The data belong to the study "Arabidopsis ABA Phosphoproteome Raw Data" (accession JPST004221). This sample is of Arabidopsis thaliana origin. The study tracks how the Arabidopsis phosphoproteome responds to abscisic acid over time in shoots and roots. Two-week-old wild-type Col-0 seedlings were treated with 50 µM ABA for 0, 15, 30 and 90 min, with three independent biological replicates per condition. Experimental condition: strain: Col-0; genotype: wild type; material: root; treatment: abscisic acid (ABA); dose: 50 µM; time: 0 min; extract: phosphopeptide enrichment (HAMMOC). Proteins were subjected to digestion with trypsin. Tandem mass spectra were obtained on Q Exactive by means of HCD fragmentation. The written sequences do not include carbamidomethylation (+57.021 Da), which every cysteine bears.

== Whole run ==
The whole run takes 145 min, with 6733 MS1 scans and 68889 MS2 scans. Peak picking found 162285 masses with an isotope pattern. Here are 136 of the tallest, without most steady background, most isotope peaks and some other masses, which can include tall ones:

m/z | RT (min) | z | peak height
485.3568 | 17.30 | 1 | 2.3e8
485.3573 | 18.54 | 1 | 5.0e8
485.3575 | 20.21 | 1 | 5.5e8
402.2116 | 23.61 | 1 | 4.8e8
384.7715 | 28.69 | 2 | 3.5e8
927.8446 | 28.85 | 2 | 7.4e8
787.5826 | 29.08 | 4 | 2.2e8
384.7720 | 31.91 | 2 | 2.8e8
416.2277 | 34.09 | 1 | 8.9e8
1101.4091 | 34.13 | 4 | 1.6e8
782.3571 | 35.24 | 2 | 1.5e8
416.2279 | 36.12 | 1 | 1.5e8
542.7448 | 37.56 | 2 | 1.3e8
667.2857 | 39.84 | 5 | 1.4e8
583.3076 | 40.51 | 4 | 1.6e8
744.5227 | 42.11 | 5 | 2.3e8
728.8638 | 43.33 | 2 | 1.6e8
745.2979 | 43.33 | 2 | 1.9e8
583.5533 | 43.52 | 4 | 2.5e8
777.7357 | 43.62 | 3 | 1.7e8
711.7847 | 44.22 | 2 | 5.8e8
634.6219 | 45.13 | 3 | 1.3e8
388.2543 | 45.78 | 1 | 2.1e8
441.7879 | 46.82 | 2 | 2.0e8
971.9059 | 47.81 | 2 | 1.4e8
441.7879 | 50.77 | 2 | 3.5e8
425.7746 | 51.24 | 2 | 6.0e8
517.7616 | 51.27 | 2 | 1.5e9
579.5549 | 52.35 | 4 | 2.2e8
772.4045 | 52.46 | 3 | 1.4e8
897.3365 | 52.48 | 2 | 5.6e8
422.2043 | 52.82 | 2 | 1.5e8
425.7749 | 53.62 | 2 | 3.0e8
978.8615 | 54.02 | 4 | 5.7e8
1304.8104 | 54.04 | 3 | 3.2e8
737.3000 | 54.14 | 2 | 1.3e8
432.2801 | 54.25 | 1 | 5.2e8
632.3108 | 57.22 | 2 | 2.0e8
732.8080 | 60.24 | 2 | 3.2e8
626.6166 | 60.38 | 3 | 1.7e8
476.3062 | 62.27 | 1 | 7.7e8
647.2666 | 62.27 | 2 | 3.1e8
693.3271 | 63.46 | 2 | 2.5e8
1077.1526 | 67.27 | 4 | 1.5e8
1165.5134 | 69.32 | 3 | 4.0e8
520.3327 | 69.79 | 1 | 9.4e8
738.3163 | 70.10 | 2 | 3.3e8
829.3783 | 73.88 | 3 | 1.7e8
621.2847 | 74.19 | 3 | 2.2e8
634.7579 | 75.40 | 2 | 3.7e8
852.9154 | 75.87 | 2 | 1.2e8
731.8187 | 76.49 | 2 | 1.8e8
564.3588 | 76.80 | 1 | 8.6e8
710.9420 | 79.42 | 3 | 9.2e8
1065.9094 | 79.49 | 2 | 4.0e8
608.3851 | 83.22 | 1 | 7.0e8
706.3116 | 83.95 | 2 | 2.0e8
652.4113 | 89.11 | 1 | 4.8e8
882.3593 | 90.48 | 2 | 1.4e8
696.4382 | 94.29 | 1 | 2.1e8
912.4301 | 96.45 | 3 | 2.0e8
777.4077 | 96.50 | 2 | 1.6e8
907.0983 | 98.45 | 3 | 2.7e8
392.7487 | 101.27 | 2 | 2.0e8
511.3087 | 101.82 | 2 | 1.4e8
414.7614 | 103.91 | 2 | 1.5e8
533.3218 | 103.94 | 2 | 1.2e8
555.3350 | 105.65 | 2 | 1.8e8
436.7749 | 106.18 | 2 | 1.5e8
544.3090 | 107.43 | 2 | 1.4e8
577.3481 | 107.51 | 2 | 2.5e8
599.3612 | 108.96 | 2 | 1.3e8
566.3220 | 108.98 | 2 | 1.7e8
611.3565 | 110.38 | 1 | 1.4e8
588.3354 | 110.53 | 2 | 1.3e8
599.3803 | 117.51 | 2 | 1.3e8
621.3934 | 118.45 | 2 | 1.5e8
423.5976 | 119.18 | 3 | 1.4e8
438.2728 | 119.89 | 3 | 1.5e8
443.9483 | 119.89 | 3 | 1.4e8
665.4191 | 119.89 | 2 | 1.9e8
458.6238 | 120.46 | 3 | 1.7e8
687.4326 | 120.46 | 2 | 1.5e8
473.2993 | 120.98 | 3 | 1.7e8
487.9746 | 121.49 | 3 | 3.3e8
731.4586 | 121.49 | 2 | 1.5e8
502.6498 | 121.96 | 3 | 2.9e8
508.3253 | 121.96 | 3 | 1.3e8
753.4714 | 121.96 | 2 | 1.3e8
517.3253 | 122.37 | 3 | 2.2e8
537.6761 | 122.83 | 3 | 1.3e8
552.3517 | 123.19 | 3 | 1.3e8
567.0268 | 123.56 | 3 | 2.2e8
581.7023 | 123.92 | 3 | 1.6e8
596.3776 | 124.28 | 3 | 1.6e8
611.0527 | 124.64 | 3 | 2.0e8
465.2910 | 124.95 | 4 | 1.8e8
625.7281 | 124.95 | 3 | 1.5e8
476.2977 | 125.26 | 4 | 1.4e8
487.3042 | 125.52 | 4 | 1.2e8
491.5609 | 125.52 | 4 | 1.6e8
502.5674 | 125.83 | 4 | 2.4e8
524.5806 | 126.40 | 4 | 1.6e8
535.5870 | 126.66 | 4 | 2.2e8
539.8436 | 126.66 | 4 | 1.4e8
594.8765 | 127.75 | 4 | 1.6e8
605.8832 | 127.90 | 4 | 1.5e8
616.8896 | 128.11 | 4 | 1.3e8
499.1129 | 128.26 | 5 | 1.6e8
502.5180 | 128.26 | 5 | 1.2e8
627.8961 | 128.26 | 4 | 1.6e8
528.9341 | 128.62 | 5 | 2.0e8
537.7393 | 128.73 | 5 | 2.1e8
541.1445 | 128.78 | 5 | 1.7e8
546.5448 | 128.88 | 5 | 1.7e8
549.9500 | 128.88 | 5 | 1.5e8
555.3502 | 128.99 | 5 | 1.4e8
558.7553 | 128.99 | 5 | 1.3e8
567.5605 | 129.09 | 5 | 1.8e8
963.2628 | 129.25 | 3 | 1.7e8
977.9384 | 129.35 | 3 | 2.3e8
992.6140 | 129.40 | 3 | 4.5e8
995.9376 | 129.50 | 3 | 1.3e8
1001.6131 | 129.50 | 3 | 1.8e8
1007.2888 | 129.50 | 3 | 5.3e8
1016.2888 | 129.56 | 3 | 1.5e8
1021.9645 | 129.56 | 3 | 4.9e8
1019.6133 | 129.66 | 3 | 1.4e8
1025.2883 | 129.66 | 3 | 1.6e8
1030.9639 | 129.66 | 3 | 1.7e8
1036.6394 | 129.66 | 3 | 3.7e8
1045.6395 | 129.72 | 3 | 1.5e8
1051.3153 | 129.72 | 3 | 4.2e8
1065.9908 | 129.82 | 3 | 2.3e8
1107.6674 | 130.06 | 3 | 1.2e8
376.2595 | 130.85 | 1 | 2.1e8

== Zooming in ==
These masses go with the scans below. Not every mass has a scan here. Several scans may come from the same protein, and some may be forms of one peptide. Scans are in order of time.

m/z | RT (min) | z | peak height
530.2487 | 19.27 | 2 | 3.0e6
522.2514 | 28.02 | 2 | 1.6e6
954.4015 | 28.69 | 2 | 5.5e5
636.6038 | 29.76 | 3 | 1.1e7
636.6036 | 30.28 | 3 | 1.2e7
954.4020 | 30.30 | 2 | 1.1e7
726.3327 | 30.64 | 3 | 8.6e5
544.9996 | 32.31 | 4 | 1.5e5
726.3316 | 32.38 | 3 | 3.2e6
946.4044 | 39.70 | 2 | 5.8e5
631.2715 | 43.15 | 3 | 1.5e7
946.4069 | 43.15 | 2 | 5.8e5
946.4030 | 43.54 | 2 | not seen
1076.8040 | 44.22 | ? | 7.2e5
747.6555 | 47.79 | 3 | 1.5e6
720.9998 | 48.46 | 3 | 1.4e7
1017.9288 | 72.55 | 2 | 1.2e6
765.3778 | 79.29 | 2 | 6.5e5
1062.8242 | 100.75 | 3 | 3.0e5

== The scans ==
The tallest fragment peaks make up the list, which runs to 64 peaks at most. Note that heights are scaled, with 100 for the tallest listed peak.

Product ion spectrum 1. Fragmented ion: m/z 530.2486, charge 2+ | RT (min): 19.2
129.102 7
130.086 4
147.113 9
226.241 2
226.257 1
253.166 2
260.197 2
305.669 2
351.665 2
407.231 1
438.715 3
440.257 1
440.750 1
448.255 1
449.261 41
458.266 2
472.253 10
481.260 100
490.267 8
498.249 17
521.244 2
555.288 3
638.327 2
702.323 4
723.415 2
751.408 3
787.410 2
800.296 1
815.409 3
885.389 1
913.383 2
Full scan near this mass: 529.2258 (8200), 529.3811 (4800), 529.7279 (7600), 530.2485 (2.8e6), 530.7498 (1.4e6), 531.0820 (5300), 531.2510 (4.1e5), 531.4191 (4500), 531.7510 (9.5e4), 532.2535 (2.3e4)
Top hit: LRSDT(ph)M(ox)IK [good]
From: Patatin-like protein 1 (PLP1, O23179)
Ions assigned: {"p-H3PO4++": 481.26, "p-CH4SO++": 498.25, "b4": 472.25, "y1": 147.11, "y4-H3PO4": 490.27, "y1-H2O": 129.10, "y1-NH3": 130.09, "b6-H3PO4": 702.32, "b5-H3PO4": 555.29, "b7-H3PO4": 815.41, "p-H2O++": 521.24, "b7": 913.38, "y2": 260.20, "b6-H3PO4++": 351.67, "b2-NH3": 253.17, "a7": 885.39, "y3": 407.23, "b6": 800.30}

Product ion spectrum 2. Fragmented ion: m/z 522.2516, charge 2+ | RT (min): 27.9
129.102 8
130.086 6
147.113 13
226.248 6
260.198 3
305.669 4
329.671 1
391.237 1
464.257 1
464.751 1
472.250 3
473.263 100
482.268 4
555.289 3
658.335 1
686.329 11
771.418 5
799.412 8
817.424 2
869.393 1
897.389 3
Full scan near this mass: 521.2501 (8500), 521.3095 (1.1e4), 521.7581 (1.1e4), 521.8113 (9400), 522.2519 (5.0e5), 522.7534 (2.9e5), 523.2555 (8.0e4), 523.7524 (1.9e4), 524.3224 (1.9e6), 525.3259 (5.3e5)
Relative to scan 1, the neutral mass is about 15.99 Da lighter. Shared peaks include scan 1's b4, y1 and y2. Moved by the same mass: scan 1's b7 to 897.39, y3 to 391.24.
Top hit: LRSDT(ph)MIK [good] or LRS(ph)DTMIK [speculative]
The doubt is over which residue is modified.
From: Patatin-like protein 1 (PLP1, O23179)
Ions assigned for the leading candidate: {"p-H3PO4++": 473.26, "y1": 147.11, "b6-H3PO4": 686.33, "b7-H3PO4": 799.41, "y1-H2O": 129.10, "y1-NH3": 130.09, "b4": 472.25, "b5-H3PO4": 555.29, "b7": 897.39, "y2": 260.20, "y3": 391.24, "a7": 869.39}

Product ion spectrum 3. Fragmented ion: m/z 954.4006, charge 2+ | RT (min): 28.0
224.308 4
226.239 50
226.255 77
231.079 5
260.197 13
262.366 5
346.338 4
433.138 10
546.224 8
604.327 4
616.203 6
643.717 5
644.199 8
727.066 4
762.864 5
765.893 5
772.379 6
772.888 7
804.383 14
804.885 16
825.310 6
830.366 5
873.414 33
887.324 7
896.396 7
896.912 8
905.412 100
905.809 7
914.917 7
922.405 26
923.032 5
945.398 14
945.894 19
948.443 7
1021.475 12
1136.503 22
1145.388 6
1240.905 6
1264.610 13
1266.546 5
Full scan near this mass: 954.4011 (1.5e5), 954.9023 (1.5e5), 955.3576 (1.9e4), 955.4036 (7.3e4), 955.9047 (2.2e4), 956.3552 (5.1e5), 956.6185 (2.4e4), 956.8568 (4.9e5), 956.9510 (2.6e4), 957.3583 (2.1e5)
Top hit: SDT(ph)M(ox)IKDSSNESQEIK [fair] or S(ph)DTM(ox)IKDSSNESQEIK [speculative]
The doubt is over which residue is modified.
From: Patatin-like protein 1 (PLP1, O23179)
Ions assigned for the leading candidate: {"p-H3PO4++": 905.41, "p-CH4SO++": 922.41, "y10": 1136.50, "p-NH3++": 945.89, "y14-H3PO4++ iso1": 804.89, "p-H2O++": 945.40, "y14-H3PO4++": 804.38, "y11": 1264.61, "y2": 260.20, "y9": 1021.48, "b4-H3PO4": 433.14, "b5": 644.20, "b5-H3PO4": 546.22, "b7": 887.32, "a5": 616.20, "y13++": 762.86, "y5": 604.33}

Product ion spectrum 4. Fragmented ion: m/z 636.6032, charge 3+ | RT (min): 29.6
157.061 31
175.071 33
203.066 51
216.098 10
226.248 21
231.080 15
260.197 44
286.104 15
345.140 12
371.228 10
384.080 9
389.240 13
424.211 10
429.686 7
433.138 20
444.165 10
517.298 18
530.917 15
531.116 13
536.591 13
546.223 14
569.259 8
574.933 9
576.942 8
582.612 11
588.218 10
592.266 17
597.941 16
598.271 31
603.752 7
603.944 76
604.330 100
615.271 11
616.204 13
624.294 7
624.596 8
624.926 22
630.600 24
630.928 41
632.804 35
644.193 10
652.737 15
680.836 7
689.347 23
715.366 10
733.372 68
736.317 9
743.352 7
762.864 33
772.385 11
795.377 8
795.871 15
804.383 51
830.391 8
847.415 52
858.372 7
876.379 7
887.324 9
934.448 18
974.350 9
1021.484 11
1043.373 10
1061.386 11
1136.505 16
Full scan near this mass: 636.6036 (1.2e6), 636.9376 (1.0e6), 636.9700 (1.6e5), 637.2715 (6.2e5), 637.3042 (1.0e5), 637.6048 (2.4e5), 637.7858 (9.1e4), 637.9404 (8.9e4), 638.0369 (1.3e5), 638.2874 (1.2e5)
Top hit: SDT(ph)M(ox)IKDSSNESQEIK [fair] or S(ph)DTM(ox)IKDSSNESQEIK [speculative]
The doubt is over which residue is modified.
From: Patatin-like protein 1 (PLP1, O23179)
Ions assigned for the leading candidate: {"y5": 604.33, "p-H3PO4+++": 603.94, "y6": 733.37, "y7": 847.42, "y14-H3PO4++": 804.38, "b2": 203.07, "y2": 260.20, "p-NH3+++": 630.93, "y11++": 632.80, "a2": 175.07, "y13++": 762.86, "p-H2O+++": 630.60, "y12++": 689.35, "b4-H3PO4": 433.14, "y8": 934.45, "y4": 517.30, "y10": 1136.51, "b3-H3PO4": 286.10, "b11++": 652.74, "b5-H3PO4": 546.22, "y3": 389.24, "b4": 531.12, "int(ESQ)": 345.14, "p-CH4SO+++": 615.27, "y9": 1021.48, "b9": 1061.39, "y7++": 424.21, "int(SQ)": 216.10, "y3-H2O": 371.23, "b10++": 588.22, "y6-H2O": 715.37, "b7++": 444.17, "b9-H2O": 1043.37, "b3": 384.08, "b7": 887.32, "b8": 974.35, "y7-NH3": 830.39, "y12-NH3++": 680.84, "b8-H3PO4": 876.38, "y11-NH3++": 624.29, "b11-H3PO4++": 603.75}

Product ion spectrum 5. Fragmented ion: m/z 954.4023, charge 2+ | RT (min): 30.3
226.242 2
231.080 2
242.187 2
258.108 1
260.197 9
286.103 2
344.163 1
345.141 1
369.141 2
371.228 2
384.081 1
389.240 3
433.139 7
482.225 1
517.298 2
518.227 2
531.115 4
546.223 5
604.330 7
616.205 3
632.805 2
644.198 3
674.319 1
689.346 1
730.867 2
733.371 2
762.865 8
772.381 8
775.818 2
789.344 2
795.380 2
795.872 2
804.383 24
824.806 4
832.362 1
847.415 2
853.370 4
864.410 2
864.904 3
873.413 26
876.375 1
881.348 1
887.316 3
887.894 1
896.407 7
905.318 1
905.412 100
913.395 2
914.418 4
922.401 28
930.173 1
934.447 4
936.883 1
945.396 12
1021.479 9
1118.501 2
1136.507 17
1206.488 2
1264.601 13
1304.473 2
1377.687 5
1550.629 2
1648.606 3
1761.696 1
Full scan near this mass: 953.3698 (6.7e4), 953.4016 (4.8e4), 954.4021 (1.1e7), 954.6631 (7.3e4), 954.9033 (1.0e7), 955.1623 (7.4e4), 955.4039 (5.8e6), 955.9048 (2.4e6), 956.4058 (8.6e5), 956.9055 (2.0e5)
Top hit: SDT(ph)M(ox)IKDSSNESQEIK [firm]
From: Patatin-like protein 1 (PLP1, O23179)
Ions assigned: {"p-H3PO4++": 905.41, "p-CH4SO++": 922.40, "y14-H3PO4++": 804.38, "y10": 1136.51, "y11": 1264.60, "p-H2O++": 945.40, "y2": 260.20, "y9": 1021.48, "y13++": 762.87, "b4-H3PO4": 433.14, "y5": 604.33, "y12": 1377.69, "b5-H3PO4": 546.22, "y14++": 853.37, "b4": 531.12, "b14++": 824.81, "y8": 934.45, "b7": 887.32, "y3": 389.24, "b14": 1648.61, "a5": 616.21, "b5": 644.20, "y10-H2O": 1118.50, "b14-H3PO4++": 775.82, "b11": 1304.47, "b14-H3PO4": 1550.63, "y7": 847.42, "y3-H2O": 371.23, "y4": 517.30, "b3-H3PO4": 286.10, "b7-H3PO4": 789.34, "y13-CH4SO++": 730.87, "y6": 733.37, "y11++": 632.81, "y2-H2O": 242.19, "b11-H3PO4": 1206.49, "int(ESQ)": 345.14, "b15": 1761.70, "y12++": 689.35, "b8-H3PO4": 876.38, "b6-H3PO4": 674.32, "int(QE)": 258.11, "b3": 384.08, "b15++": 881.35, "b15-H3PO4++": 832.36}

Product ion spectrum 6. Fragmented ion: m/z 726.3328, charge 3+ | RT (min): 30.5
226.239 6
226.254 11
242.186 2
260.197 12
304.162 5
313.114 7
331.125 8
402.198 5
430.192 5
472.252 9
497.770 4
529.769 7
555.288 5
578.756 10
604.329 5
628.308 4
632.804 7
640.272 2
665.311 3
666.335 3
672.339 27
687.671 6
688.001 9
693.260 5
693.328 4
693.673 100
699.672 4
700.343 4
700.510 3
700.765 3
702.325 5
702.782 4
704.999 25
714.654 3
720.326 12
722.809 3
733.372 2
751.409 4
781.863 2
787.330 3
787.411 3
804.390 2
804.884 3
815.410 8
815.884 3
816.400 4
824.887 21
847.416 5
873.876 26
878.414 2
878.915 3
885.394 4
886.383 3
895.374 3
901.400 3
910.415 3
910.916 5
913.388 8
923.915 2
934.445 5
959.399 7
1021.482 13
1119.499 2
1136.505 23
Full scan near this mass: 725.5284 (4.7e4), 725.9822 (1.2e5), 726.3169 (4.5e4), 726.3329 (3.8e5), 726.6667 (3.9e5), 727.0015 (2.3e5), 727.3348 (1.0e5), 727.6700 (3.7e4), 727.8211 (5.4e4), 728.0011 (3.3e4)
Against scan 5, the neutral mass is about 269.19 Da heavier. Recurring here: that scan's y2, y5, y6, y7, y8, y9, y10 and y11++. Moved by the same mass, divided by the ion's charge: scan 5's b5 to 913.39 (b7 here), b14++ to 959.40 (b16++ here).
Top hit: LRSDT(ph)M(ox)IKDSSNESQEIK [good] or LRS(ph)DTM(ox)IKDSSNESQEIK [speculative]
The doubt is over which residue is modified.
From: Patatin-like protein 1 (PLP1, O23179)
Ions assigned for the leading candidate: {"p-H3PO4+++": 693.67, "p-CH4SO+++": 705.00, "y10": 1136.51, "y9": 1021.48, "y2": 260.20, "p-H2O+++": 720.33, "b9++": 578.76, "b4": 472.25, "b7-H3PO4": 815.41, "int(SNE)": 331.13, "b7": 913.39, "y11++": 632.80, "int(SNE-H2O)": 313.11, "b16++": 959.40, "b9-H3PO4++": 529.77, "y8": 934.45, "b6-H3PO4": 702.33, "y7": 847.42, "y5": 604.33, "b5-H3PO4": 555.29, "b16-H3PO4++ iso1": 910.92, "a7": 885.39, "b16-H3PO4++": 910.42, "b7-H2O": 895.37, "b12++": 722.81, "b13++": 787.33, "y2-H2O": 242.19, "b14-H3PO4++": 781.86, "y6": 733.37}

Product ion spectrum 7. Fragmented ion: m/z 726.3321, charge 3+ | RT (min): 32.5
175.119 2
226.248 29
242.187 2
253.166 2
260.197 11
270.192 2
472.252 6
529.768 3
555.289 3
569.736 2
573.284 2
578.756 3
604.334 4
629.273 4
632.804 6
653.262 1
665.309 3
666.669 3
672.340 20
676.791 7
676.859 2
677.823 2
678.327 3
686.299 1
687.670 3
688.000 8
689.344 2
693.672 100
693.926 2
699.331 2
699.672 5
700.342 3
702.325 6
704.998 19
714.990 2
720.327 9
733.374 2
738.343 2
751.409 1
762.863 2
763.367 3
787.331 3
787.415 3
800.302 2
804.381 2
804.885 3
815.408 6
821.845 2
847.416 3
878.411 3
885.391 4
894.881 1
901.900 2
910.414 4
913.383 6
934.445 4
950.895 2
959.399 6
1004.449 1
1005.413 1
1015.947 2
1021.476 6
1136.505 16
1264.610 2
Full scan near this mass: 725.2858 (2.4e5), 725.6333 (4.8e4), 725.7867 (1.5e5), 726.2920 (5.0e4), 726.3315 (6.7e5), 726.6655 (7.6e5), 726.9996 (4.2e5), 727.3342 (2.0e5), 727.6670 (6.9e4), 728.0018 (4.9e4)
The same precursor as scan 6, but 2 min later. The peaks in common include scan 6's y2, y5, y6, y7, y8, y9, y10 and y11++.
Top hit: LRSDT(ph)M(ox)IKDSSNESQEIK [good] or LRS(ph)DTM(ox)IKDSSNESQEIK [speculative]
The doubt is over which residue is modified.
From: Patatin-like protein 1 (PLP1, O23179)
Ions assigned for the leading candidate: {"p-H3PO4+++": 693.67, "p-CH4SO+++": 705.00, "y10": 1136.51, "y2": 260.20, "p-H2O+++": 720.33, "y11++": 632.80, "b7": 913.38, "b4": 472.25, "b7-H3PO4": 815.41, "b16++": 959.40, "y9": 1021.48, "b6-H3PO4": 702.33, "y8": 934.45, "b16-H3PO4++": 910.41, "y5": 604.33, "a7": 885.39, "b9-H3PO4++": 529.77, "b5-H3PO4": 555.29, "y7": 847.42, "b9++": 578.76, "y14-H3PO4++ iso1": 804.89, "b13++": 787.33, "y13++ iso1": 763.37, "y6": 733.37, "y11": 1264.61, "y14-H3PO4++": 804.38, "b6": 800.30, "y13++": 762.86, "b16-NH3++": 950.90, "y2-H2O": 242.19, "b13-H3PO4++": 738.34, "b10-H3PO4++": 573.28, "b14-H2O++": 821.85, "y12++": 689.34, "b17++": 1015.95, "b2": 270.19, "b2-NH3": 253.17, "b15++": 894.88, "b5": 653.26, "y9-NH3": 1004.45}

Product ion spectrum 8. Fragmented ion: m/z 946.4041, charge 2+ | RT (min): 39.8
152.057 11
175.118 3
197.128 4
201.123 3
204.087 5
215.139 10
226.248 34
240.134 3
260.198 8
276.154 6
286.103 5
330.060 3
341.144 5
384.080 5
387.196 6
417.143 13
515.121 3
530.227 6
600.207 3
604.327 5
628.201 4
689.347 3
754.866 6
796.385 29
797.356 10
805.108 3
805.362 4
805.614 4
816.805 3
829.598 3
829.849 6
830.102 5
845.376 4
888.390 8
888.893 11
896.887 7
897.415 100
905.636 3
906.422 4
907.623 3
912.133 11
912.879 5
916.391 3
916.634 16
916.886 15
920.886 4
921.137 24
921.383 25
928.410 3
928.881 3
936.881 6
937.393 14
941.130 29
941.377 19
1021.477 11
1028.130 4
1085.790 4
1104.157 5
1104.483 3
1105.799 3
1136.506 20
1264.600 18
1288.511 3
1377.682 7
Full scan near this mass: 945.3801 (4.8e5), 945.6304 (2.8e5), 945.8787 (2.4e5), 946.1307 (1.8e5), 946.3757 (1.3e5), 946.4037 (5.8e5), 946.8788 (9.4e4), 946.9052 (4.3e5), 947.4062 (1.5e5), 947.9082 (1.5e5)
Against scan 5, this peptide measures about 16.00 Da lighter. Recurring here: that scan's b3, y2, y5, y9, y10, y11, y12 and y12++. Moved by the same mass, divided by the ion's charge: scan 5's b4 to 515.12, b5 to 628.20, b14++ to 816.81, y13++ to 754.87, y14++ to 845.38.
Top hit: SDT(ph)MIKDSSNESQEIK [good]
From: Patatin-like protein 1 (PLP1, O23179)
Ions assigned: {"p-H3PO4++": 897.42, "y14-H3PO4++": 796.39, "y10": 1136.51, "y11": 1264.60, "p-H2O++": 937.39, "b4-H3PO4": 417.14, "y9": 1021.48, "y2": 260.20, "y12": 1377.68, "b5-H3PO4": 530.23, "y13++": 754.87, "b3-H3PO4": 286.10, "b3": 384.08, "y5": 604.33, "y14++": 845.38, "b5": 628.20, "b4": 515.12, "y12++": 689.35, "b14++": 816.81, "a5": 600.21}

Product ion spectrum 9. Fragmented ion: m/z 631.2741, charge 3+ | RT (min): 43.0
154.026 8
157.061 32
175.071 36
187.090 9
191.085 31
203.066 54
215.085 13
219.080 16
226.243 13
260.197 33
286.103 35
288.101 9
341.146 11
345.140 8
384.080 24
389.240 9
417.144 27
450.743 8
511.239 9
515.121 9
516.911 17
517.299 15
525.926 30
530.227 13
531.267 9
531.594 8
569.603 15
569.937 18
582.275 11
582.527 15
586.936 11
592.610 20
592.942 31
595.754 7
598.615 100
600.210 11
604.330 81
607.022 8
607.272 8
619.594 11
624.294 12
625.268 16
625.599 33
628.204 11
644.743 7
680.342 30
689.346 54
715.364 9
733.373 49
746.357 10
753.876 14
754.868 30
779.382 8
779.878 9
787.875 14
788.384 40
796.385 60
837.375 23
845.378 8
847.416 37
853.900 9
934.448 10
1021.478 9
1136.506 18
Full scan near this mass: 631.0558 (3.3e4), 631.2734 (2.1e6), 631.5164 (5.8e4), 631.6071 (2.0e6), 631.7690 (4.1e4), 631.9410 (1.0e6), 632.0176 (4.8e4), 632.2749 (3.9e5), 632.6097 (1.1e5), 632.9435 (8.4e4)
Same neutral mass as scan 8, at another charge, but 3 min later. The peaks in common include that scan's b5, y2, y5, y9, y10, y12++, y13++ and y14++.
Top hit: SDT(ph)MIKDSSNESQEIK [firm]
From: Patatin-like protein 1 (PLP1, O23179)
Ions assigned: {"p-H3PO4+++": 598.62, "y5": 604.33, "y14-H3PO4++": 796.39, "b2": 203.07, "y12++": 689.35, "y6": 733.37, "y7": 847.42, "a2": 175.07, "b3-H3PO4": 286.10, "p-NH3+++": 625.60, "y2": 260.20, "y13++": 754.87, "y12-H2O++": 680.34, "b4-H3PO4": 417.14, "b3": 384.08, "y10": 1136.51, "p-H2O+++": 625.27, "y4": 517.30, "b5-H3PO4": 530.23, "y11-NH3++": 624.29, "b5": 628.20, "a5": 600.21, "y13-NH3++": 746.36, "y8": 934.45, "y9++": 511.24, "y3": 389.24, "y15-H3PO4++": 853.90, "b4": 515.12, "y9": 1021.48, "y6-H2O": 715.36, "y14++": 845.38, "int(ESQ)": 345.14, "b11-H3PO4++": 595.75, "b11++": 644.74}

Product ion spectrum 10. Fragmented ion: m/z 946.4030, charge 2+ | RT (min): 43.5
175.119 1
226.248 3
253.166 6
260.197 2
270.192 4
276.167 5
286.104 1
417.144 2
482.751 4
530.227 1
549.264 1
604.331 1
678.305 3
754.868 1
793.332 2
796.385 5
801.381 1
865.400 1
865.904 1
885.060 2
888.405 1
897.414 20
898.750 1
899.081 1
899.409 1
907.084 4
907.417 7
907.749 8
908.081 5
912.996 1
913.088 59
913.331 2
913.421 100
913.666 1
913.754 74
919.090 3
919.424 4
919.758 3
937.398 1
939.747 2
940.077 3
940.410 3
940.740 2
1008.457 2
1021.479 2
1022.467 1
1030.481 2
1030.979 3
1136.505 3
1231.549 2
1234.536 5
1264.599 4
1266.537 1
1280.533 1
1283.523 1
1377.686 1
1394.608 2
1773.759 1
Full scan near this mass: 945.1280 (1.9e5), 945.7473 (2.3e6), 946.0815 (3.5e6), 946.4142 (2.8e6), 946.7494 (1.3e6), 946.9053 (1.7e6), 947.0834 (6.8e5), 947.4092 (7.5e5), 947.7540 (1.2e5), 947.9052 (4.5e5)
The same precursor as scan 8, but 4 min later. Recurring here: that scan's y2, y5, y9, y10, y11, y12 and y13++.
Top hit: SDT(ph)MIKDSSNESQEIK [tentative] or S(ph)DTMIKDSSNESQEIK [tentative]
The doubt is over which residue is modified.
From: Patatin-like protein 1 (PLP1, O23179)
Ions assigned for the leading candidate: {"p-H3PO4++": 897.41, "y14-H3PO4++": 796.39, "y11": 1264.60, "y10": 1136.51, "b4-H3PO4": 417.14, "y9": 1021.48, "y2": 260.20, "p-H2O++": 937.40, "b5-H3PO4": 530.23, "y12": 1377.69, "y13++": 754.87, "b3-H3PO4": 286.10, "y5": 604.33}

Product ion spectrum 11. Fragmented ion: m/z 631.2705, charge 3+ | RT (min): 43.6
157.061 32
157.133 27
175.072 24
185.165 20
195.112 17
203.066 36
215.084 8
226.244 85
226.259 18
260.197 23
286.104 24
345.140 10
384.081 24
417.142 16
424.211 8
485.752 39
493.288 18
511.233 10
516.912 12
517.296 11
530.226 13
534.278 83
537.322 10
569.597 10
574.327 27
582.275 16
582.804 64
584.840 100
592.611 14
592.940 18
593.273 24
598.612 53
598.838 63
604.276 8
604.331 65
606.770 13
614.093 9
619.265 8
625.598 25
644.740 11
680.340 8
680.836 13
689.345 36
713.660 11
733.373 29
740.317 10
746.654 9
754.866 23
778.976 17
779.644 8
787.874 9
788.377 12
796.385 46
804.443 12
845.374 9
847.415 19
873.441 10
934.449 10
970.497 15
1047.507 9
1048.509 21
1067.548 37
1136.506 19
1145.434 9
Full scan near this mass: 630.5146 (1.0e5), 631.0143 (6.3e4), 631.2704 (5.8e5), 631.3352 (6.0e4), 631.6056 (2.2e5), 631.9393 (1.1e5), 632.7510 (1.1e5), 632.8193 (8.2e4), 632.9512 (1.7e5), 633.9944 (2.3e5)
Same neutral mass as scan 8, in a different charge state, but 4 min later. Recurring here: scan 8's b3, y2, y5, y10, y12++, y13++ and y14++.
Top hit: SDT(ph)MIKDSSNESQEIK [good]
From: Patatin-like protein 1 (PLP1, O23179)
Ions assigned: {"y5": 604.33, "p-H3PO4+++": 598.61, "y14-H3PO4++": 796.39, "y12++": 689.35, "b2": 203.07, "y6": 733.37, "p-NH3+++": 625.60, "b3": 384.08, "b3-H3PO4": 286.10, "a2": 175.07, "y13++": 754.87, "y2": 260.20, "y10": 1136.51, "y7": 847.42, "b4-H3PO4": 417.14, "b5-H3PO4": 530.23, "y12-NH3++": 680.84, "b11++": 644.74, "y4": 517.30, "y8": 934.45, "int(ESQ)": 345.14, "y14++": 845.37, "y12-H2O++": 680.34, "y7++": 424.21}

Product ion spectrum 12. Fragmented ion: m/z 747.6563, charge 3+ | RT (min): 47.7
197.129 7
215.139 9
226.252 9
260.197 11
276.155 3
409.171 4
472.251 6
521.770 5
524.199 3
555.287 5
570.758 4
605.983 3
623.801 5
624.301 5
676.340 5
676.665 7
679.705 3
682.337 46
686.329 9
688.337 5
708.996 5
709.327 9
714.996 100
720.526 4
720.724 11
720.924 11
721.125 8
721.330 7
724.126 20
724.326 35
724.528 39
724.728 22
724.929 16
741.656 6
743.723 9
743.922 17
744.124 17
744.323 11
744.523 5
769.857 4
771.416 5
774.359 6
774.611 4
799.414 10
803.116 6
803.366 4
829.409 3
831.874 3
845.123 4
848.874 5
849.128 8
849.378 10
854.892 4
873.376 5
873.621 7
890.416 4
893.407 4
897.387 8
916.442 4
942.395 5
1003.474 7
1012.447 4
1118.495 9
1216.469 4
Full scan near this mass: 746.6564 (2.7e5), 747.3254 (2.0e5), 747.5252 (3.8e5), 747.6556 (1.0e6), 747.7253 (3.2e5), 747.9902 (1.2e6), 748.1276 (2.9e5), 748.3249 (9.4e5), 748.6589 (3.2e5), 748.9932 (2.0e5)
Relative to scan 2, this peptide measures about 1197.46 Da heavier. The peaks in common include scan 2's b4, b7 and y2.
Top hit: LRSDT(ph)MIKDSSNES(ph)QEIK [fair] or LRSDT(ph)MIKDSS(ph)NESQEIK [speculative] or LRS(ph)DTMIKDSSNES(ph)QEIK [speculative]
The doubt is over which residue is modified.
From: Patatin-like protein 1 (PLP1, O23179)
Ions assigned for the leading candidate: {"p-H3PO4+++": 715.00, "y2": 260.20, "b7-H3PO4": 799.41, "y10-H3PO4": 1118.50, "b6-H3PO4": 686.33, "b7": 897.39, "y9-H3PO4": 1003.47, "b4": 472.25, "p-H2O+++": 741.66, "b5-H3PO4": 555.29, "b9-H3PO4++": 521.77, "b16-H3PO4++": 942.40, "y11-H3PO4++ iso1": 624.30, "y11-H3PO4++": 623.80, "b9++": 570.76, "y10": 1216.47, "y8-H3PO4": 916.44, "y7-H3PO4": 829.41}

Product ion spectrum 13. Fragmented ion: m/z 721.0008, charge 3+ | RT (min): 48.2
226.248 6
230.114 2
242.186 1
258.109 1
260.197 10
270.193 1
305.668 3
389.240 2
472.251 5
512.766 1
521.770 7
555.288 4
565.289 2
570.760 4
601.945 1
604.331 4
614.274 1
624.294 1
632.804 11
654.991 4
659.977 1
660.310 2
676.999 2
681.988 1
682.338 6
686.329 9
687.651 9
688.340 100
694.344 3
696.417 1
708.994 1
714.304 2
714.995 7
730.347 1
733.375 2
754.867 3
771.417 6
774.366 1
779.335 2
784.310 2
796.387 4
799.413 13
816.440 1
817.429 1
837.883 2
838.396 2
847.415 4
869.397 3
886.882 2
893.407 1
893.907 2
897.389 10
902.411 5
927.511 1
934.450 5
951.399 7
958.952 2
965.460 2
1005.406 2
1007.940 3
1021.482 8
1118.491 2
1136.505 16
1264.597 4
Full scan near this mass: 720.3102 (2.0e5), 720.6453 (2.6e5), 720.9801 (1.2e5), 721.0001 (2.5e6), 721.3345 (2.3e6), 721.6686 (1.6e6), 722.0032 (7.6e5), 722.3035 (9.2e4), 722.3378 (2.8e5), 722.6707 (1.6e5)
Compared with scan 7, this peptide measures about 15.99 Da lighter. The peaks in common include that scan's y5, y6, y7, y8, y9, y10, y11 and y11++. Shifted by that mass, divided by the ion's charge: that scan's b6 to 784.31, b7 to 897.39, b9++ to 570.76, b13++ to 779.34, b15++ to 886.88.
Top hit: LRSDT(ph)MIKDSSNESQEIK [firm]
From: Patatin-like protein 1 (PLP1, O23179)
Ions assigned: {"p-H3PO4+++": 688.34, "y10": 1136.51, "b7-H3PO4": 799.41, "y11++": 632.80, "b7": 897.39, "y2": 260.20, "b6-H3PO4": 686.33, "y9": 1021.48, "b9-H3PO4++": 521.77, "p-H2O+++": 715.00, "b16++": 951.40, "b4": 472.25, "y8": 934.45, "b16-H3PO4++": 902.41, "b5-H3PO4": 555.29, "y5": 604.33, "y7": 847.42, "b9++": 570.76, "y14-H3PO4++": 796.39, "y11": 1264.60, "b17++": 1007.94, "y13++": 754.87, "a7": 869.40, "b13++": 779.34, "b10-H3PO4++": 565.29, "y6": 733.38, "y3": 389.24, "b6": 784.31, "int(QE-CO)": 230.11, "b17-H3PO4++": 958.95, "y10-H2O": 1118.49, "b15++": 886.88, "b13-H3PO4++": 730.35, "y2-H2O": 242.19, "b8-H3PO4": 927.51, "b2": 270.19, "b10++": 614.27, "y11-NH3++": 624.29, "int(QE)": 258.11}

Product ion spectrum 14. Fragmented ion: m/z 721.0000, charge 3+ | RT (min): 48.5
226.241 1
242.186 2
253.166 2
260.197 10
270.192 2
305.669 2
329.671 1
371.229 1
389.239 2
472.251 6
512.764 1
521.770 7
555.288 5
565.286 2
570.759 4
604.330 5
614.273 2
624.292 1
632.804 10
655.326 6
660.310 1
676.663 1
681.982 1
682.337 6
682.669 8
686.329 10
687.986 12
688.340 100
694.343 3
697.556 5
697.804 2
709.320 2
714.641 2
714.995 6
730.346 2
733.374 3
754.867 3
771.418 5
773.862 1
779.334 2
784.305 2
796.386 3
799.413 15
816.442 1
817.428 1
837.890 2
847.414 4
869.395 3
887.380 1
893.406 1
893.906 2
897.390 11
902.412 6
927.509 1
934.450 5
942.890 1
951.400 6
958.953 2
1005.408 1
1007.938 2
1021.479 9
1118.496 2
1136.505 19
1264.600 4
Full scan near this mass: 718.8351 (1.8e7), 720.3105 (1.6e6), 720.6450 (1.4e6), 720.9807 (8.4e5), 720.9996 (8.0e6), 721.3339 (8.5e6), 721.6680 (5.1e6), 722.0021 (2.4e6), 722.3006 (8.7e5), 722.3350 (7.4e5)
The same precursor as scan 13 and at about the same time. Recurring here: that scan's y6, y7, y8, y9, y10, y11, y11++ and y13++.
Top hit: LRSDT(ph)MIKDSSNESQEIK [firm]
From: Patatin-like protein 1 (PLP1, O23179)
Ions assigned: {"p-H3PO4+++": 688.34, "y10": 1136.51, "b7-H3PO4": 799.41, "b7": 897.39, "y2": 260.20, "y11++": 632.80, "b6-H3PO4": 686.33, "y9": 1021.48, "b9-H3PO4++": 521.77, "b16-H3PO4++": 902.41, "p-H2O+++": 715.00, "b16++": 951.40, "b4": 472.25, "b5-H3PO4": 555.29, "y8": 934.45, "y5": 604.33, "y7": 847.41, "y11": 1264.60, "b9++": 570.76, "y14-H3PO4++": 796.39, "a7": 869.40, "y13++": 754.87, "y6": 733.37, "b13++": 779.33, "b10-H3PO4++": 565.29, "b6": 784.31, "b17++": 1007.94, "y3": 389.24, "b17-H3PO4++": 958.95, "y2-H2O": 242.19, "b15-H3PO4++": 837.89, "b2": 270.19, "b2-NH3": 253.17, "y10-H2O": 1118.50, "b10++": 614.27, "b13-H3PO4++": 730.35, "y3-H2O": 371.23, "b8-H3PO4": 927.51, "b16-NH3++": 942.89, "b14-H3PO4++": 773.86, "y11-NH3++": 624.29}

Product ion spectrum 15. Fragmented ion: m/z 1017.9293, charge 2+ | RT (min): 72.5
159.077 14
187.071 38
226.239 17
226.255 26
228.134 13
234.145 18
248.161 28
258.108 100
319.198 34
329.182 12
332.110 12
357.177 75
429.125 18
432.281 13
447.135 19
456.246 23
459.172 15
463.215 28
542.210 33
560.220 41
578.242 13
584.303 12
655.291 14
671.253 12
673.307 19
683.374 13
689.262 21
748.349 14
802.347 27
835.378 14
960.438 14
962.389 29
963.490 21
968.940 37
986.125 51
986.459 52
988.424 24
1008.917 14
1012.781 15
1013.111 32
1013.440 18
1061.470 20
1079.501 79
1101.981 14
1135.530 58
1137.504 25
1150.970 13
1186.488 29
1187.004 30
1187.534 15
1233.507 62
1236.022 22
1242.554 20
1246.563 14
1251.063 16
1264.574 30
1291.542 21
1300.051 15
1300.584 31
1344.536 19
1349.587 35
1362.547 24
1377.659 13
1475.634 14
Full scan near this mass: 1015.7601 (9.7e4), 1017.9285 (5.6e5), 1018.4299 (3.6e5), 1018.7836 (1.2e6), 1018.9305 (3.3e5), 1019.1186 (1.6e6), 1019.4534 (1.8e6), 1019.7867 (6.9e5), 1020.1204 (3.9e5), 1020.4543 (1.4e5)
Top hit: IDDDTLEGDVST(ph)M(ox)DLATK [tentative] or IDDDTLEGDVS(ph)TM(ox)DLATK [tentative]
The doubt is over which residue is modified.
From: Patatin-like protein 1 (PLP1, O23179)
Ions assigned for the leading candidate: {"y11": 1233.51, "y11-H3PO4": 1135.53, "b5": 560.22, "p-H3PO4++": 968.94, "y3": 319.20, "b5-H2O": 542.21, "y12-H3PO4": 1264.57, "y8": 962.39, "y2": 248.16, "b7": 802.35, "y12": 1362.55, "y9-H3PO4": 963.49, "b6": 673.31, "int(DDDT)": 447.14, "y12-H2O": 1344.54, "b4": 459.17, "y13": 1475.63, "b6-H2O": 655.29, "p-H2O++": 1008.92, "y4": 432.28, "y13-H3PO4": 1377.66, "int(DDT)": 332.11}

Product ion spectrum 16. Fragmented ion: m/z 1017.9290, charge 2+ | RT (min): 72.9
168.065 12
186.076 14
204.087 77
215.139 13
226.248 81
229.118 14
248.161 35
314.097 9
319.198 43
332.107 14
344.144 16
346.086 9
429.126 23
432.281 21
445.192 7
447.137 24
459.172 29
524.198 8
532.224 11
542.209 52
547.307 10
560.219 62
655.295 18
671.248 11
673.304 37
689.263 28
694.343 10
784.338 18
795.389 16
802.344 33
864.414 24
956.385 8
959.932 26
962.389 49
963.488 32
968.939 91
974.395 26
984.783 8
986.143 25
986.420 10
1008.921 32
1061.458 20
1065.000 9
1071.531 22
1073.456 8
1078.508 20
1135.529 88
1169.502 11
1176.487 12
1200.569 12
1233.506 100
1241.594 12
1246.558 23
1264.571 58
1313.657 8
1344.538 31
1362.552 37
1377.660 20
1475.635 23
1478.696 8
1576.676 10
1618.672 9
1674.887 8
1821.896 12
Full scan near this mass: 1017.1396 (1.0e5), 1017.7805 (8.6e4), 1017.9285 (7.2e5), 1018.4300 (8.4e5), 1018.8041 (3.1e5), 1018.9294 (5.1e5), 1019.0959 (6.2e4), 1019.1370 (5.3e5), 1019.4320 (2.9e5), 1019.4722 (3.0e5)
Top hit: IDDDTLEGDVS(ph)TM(ox)DLATK [good] or IDDDTLEGDVST(ph)M(ox)DLATK [speculative]
The doubt is over which residue is modified.
From: Patatin-like protein 1 (PLP1, O23179)
Ions assigned for the leading candidate: {"y11": 1233.51, "p-H3PO4++": 968.94, "y11-H3PO4": 1135.53, "b5": 560.22, "y12-H3PO4": 1264.57, "b5-H2O": 542.21, "y8": 962.39, "y3": 319.20, "y12": 1362.55, "b6": 673.30, "y2": 248.16, "b7": 802.34, "y9-H3PO4": 963.49, "p-H2O++": 1008.92, "y12-H2O": 1344.54, "b4": 459.17, "b9": 974.40, "int(DDDT)": 447.14, "y8-H3PO4": 864.41, "y13": 1475.64, "y4": 432.28, "y13-H3PO4": 1377.66, "y10-H3PO4": 1078.51, "y9": 1061.46, "b7-H2O": 784.34, "b6-H2O": 655.30, "y7": 795.39, "b3": 344.14, "b2": 229.12, "int(DDT)": 332.11, "int(TL)": 215.14, "y10": 1176.49, "y11-CH4SO": 1169.50, "a5": 532.22, "y14": 1576.68, "y6": 694.34, "y5": 547.31, "int(DDD)": 346.09, "b15-H3PO4": 1618.67, "int(DDT-H2O)": 314.10, "b9-H2O": 956.39, "y14-H3PO4": 1478.70, "b10": 1073.46, "int(DDTL)": 445.19}

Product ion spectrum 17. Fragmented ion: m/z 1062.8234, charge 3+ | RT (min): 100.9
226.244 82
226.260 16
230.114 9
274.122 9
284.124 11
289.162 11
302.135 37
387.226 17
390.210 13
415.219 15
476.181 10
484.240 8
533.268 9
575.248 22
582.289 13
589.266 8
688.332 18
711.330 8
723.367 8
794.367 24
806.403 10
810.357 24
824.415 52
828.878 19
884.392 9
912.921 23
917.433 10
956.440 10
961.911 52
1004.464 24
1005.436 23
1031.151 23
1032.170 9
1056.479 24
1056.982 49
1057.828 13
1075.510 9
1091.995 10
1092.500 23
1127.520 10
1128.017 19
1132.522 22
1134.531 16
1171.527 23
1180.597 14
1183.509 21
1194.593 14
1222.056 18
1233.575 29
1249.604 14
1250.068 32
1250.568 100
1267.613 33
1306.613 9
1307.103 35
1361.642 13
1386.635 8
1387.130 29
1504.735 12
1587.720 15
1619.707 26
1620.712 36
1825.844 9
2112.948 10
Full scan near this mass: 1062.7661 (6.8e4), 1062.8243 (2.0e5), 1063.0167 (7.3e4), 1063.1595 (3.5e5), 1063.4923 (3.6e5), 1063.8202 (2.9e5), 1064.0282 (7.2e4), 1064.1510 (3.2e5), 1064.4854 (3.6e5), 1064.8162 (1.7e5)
Top hit: VSDICIGTSAAPTFFPPHYFSNEDSQGNK [good]
From: Patatin-like protein 1 (PLP1, O23179)
Ions assigned: {"y18++ iso1": 1056.98, "b3": 302.14, "y14 iso1": 1620.71, "y23++": 1250.07, "y14": 1619.71, "y14++": 810.36, "b10": 1004.46, "y18++": 1056.48, "y19++ iso1": 1092.50, "b5": 575.25, "y20++ iso1": 1128.02, "b6": 688.33, "a4": 387.23, "b4": 415.22, "b3-H2O": 284.12, "y20++": 1127.52, "y19++": 1092.00, "int(SDIC)": 476.18, "int(SAA)": 230.11, "y5": 533.27, "b11": 1075.51, "y24++": 1306.61, "y25++": 1386.64}

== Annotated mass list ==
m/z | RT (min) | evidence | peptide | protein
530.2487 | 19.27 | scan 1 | LRSDT(ph)M(ox)IK | PLP1
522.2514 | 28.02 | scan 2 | LRSDT(ph)MIK (site uncertain) | PLP1
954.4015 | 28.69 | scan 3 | SDT(ph)M(ox)IKDSSNESQEIK (site uncertain) | PLP1
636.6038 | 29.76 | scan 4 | SDT(ph)M(ox)IKDSSNESQEIK (site uncertain) | PLP1
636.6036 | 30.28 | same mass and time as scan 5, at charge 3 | SDT(ph)M(ox)IKDSSNESQEIK | PLP1
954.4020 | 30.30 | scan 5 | SDT(ph)M(ox)IKDSSNESQEIK | PLP1
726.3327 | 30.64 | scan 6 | LRSDT(ph)M(ox)IKDSSNESQEIK (site uncertain) | PLP1
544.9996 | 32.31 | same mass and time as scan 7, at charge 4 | LRSDT(ph)M(ox)IKDSSNESQEIK (site uncertain) | PLP1
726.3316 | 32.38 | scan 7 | LRSDT(ph)M(ox)IKDSSNESQEIK (site uncertain) | PLP1
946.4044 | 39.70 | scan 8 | SDT(ph)MIKDSSNESQEIK | PLP1
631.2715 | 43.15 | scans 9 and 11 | SDT(ph)MIKDSSNESQEIK | PLP1
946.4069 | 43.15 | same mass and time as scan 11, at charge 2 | SDT(ph)MIKDSSNESQEIK | PLP1
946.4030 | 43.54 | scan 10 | SDT(ph)MIKDSSNESQEIK (site uncertain) | PLP1
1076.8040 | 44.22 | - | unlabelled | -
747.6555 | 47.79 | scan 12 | LRSDT(ph)MIKDSSNES(ph)QEIK (site uncertain) | PLP1
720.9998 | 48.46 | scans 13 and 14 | LRSDT(ph)MIKDSSNESQEIK | PLP1
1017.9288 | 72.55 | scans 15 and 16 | IDDDTLEGDVS(ph)TM(ox)DLATK (site uncertain) | PLP1
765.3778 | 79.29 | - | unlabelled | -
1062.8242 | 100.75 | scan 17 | VSDICIGTSAAPTFFPPHYFSNEDSQGNK | PLP1

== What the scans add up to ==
- Scans 1, 2, 3, 4, 5, 6, 7, 8, 9, 10, 11, 12, 13, 14, 15, 16 and 17: 5 peptides of Patatin-like protein 1 (PLP1, O23179). These scans cover residues 180-208, 323-340 and 397-414 of its 414 residues.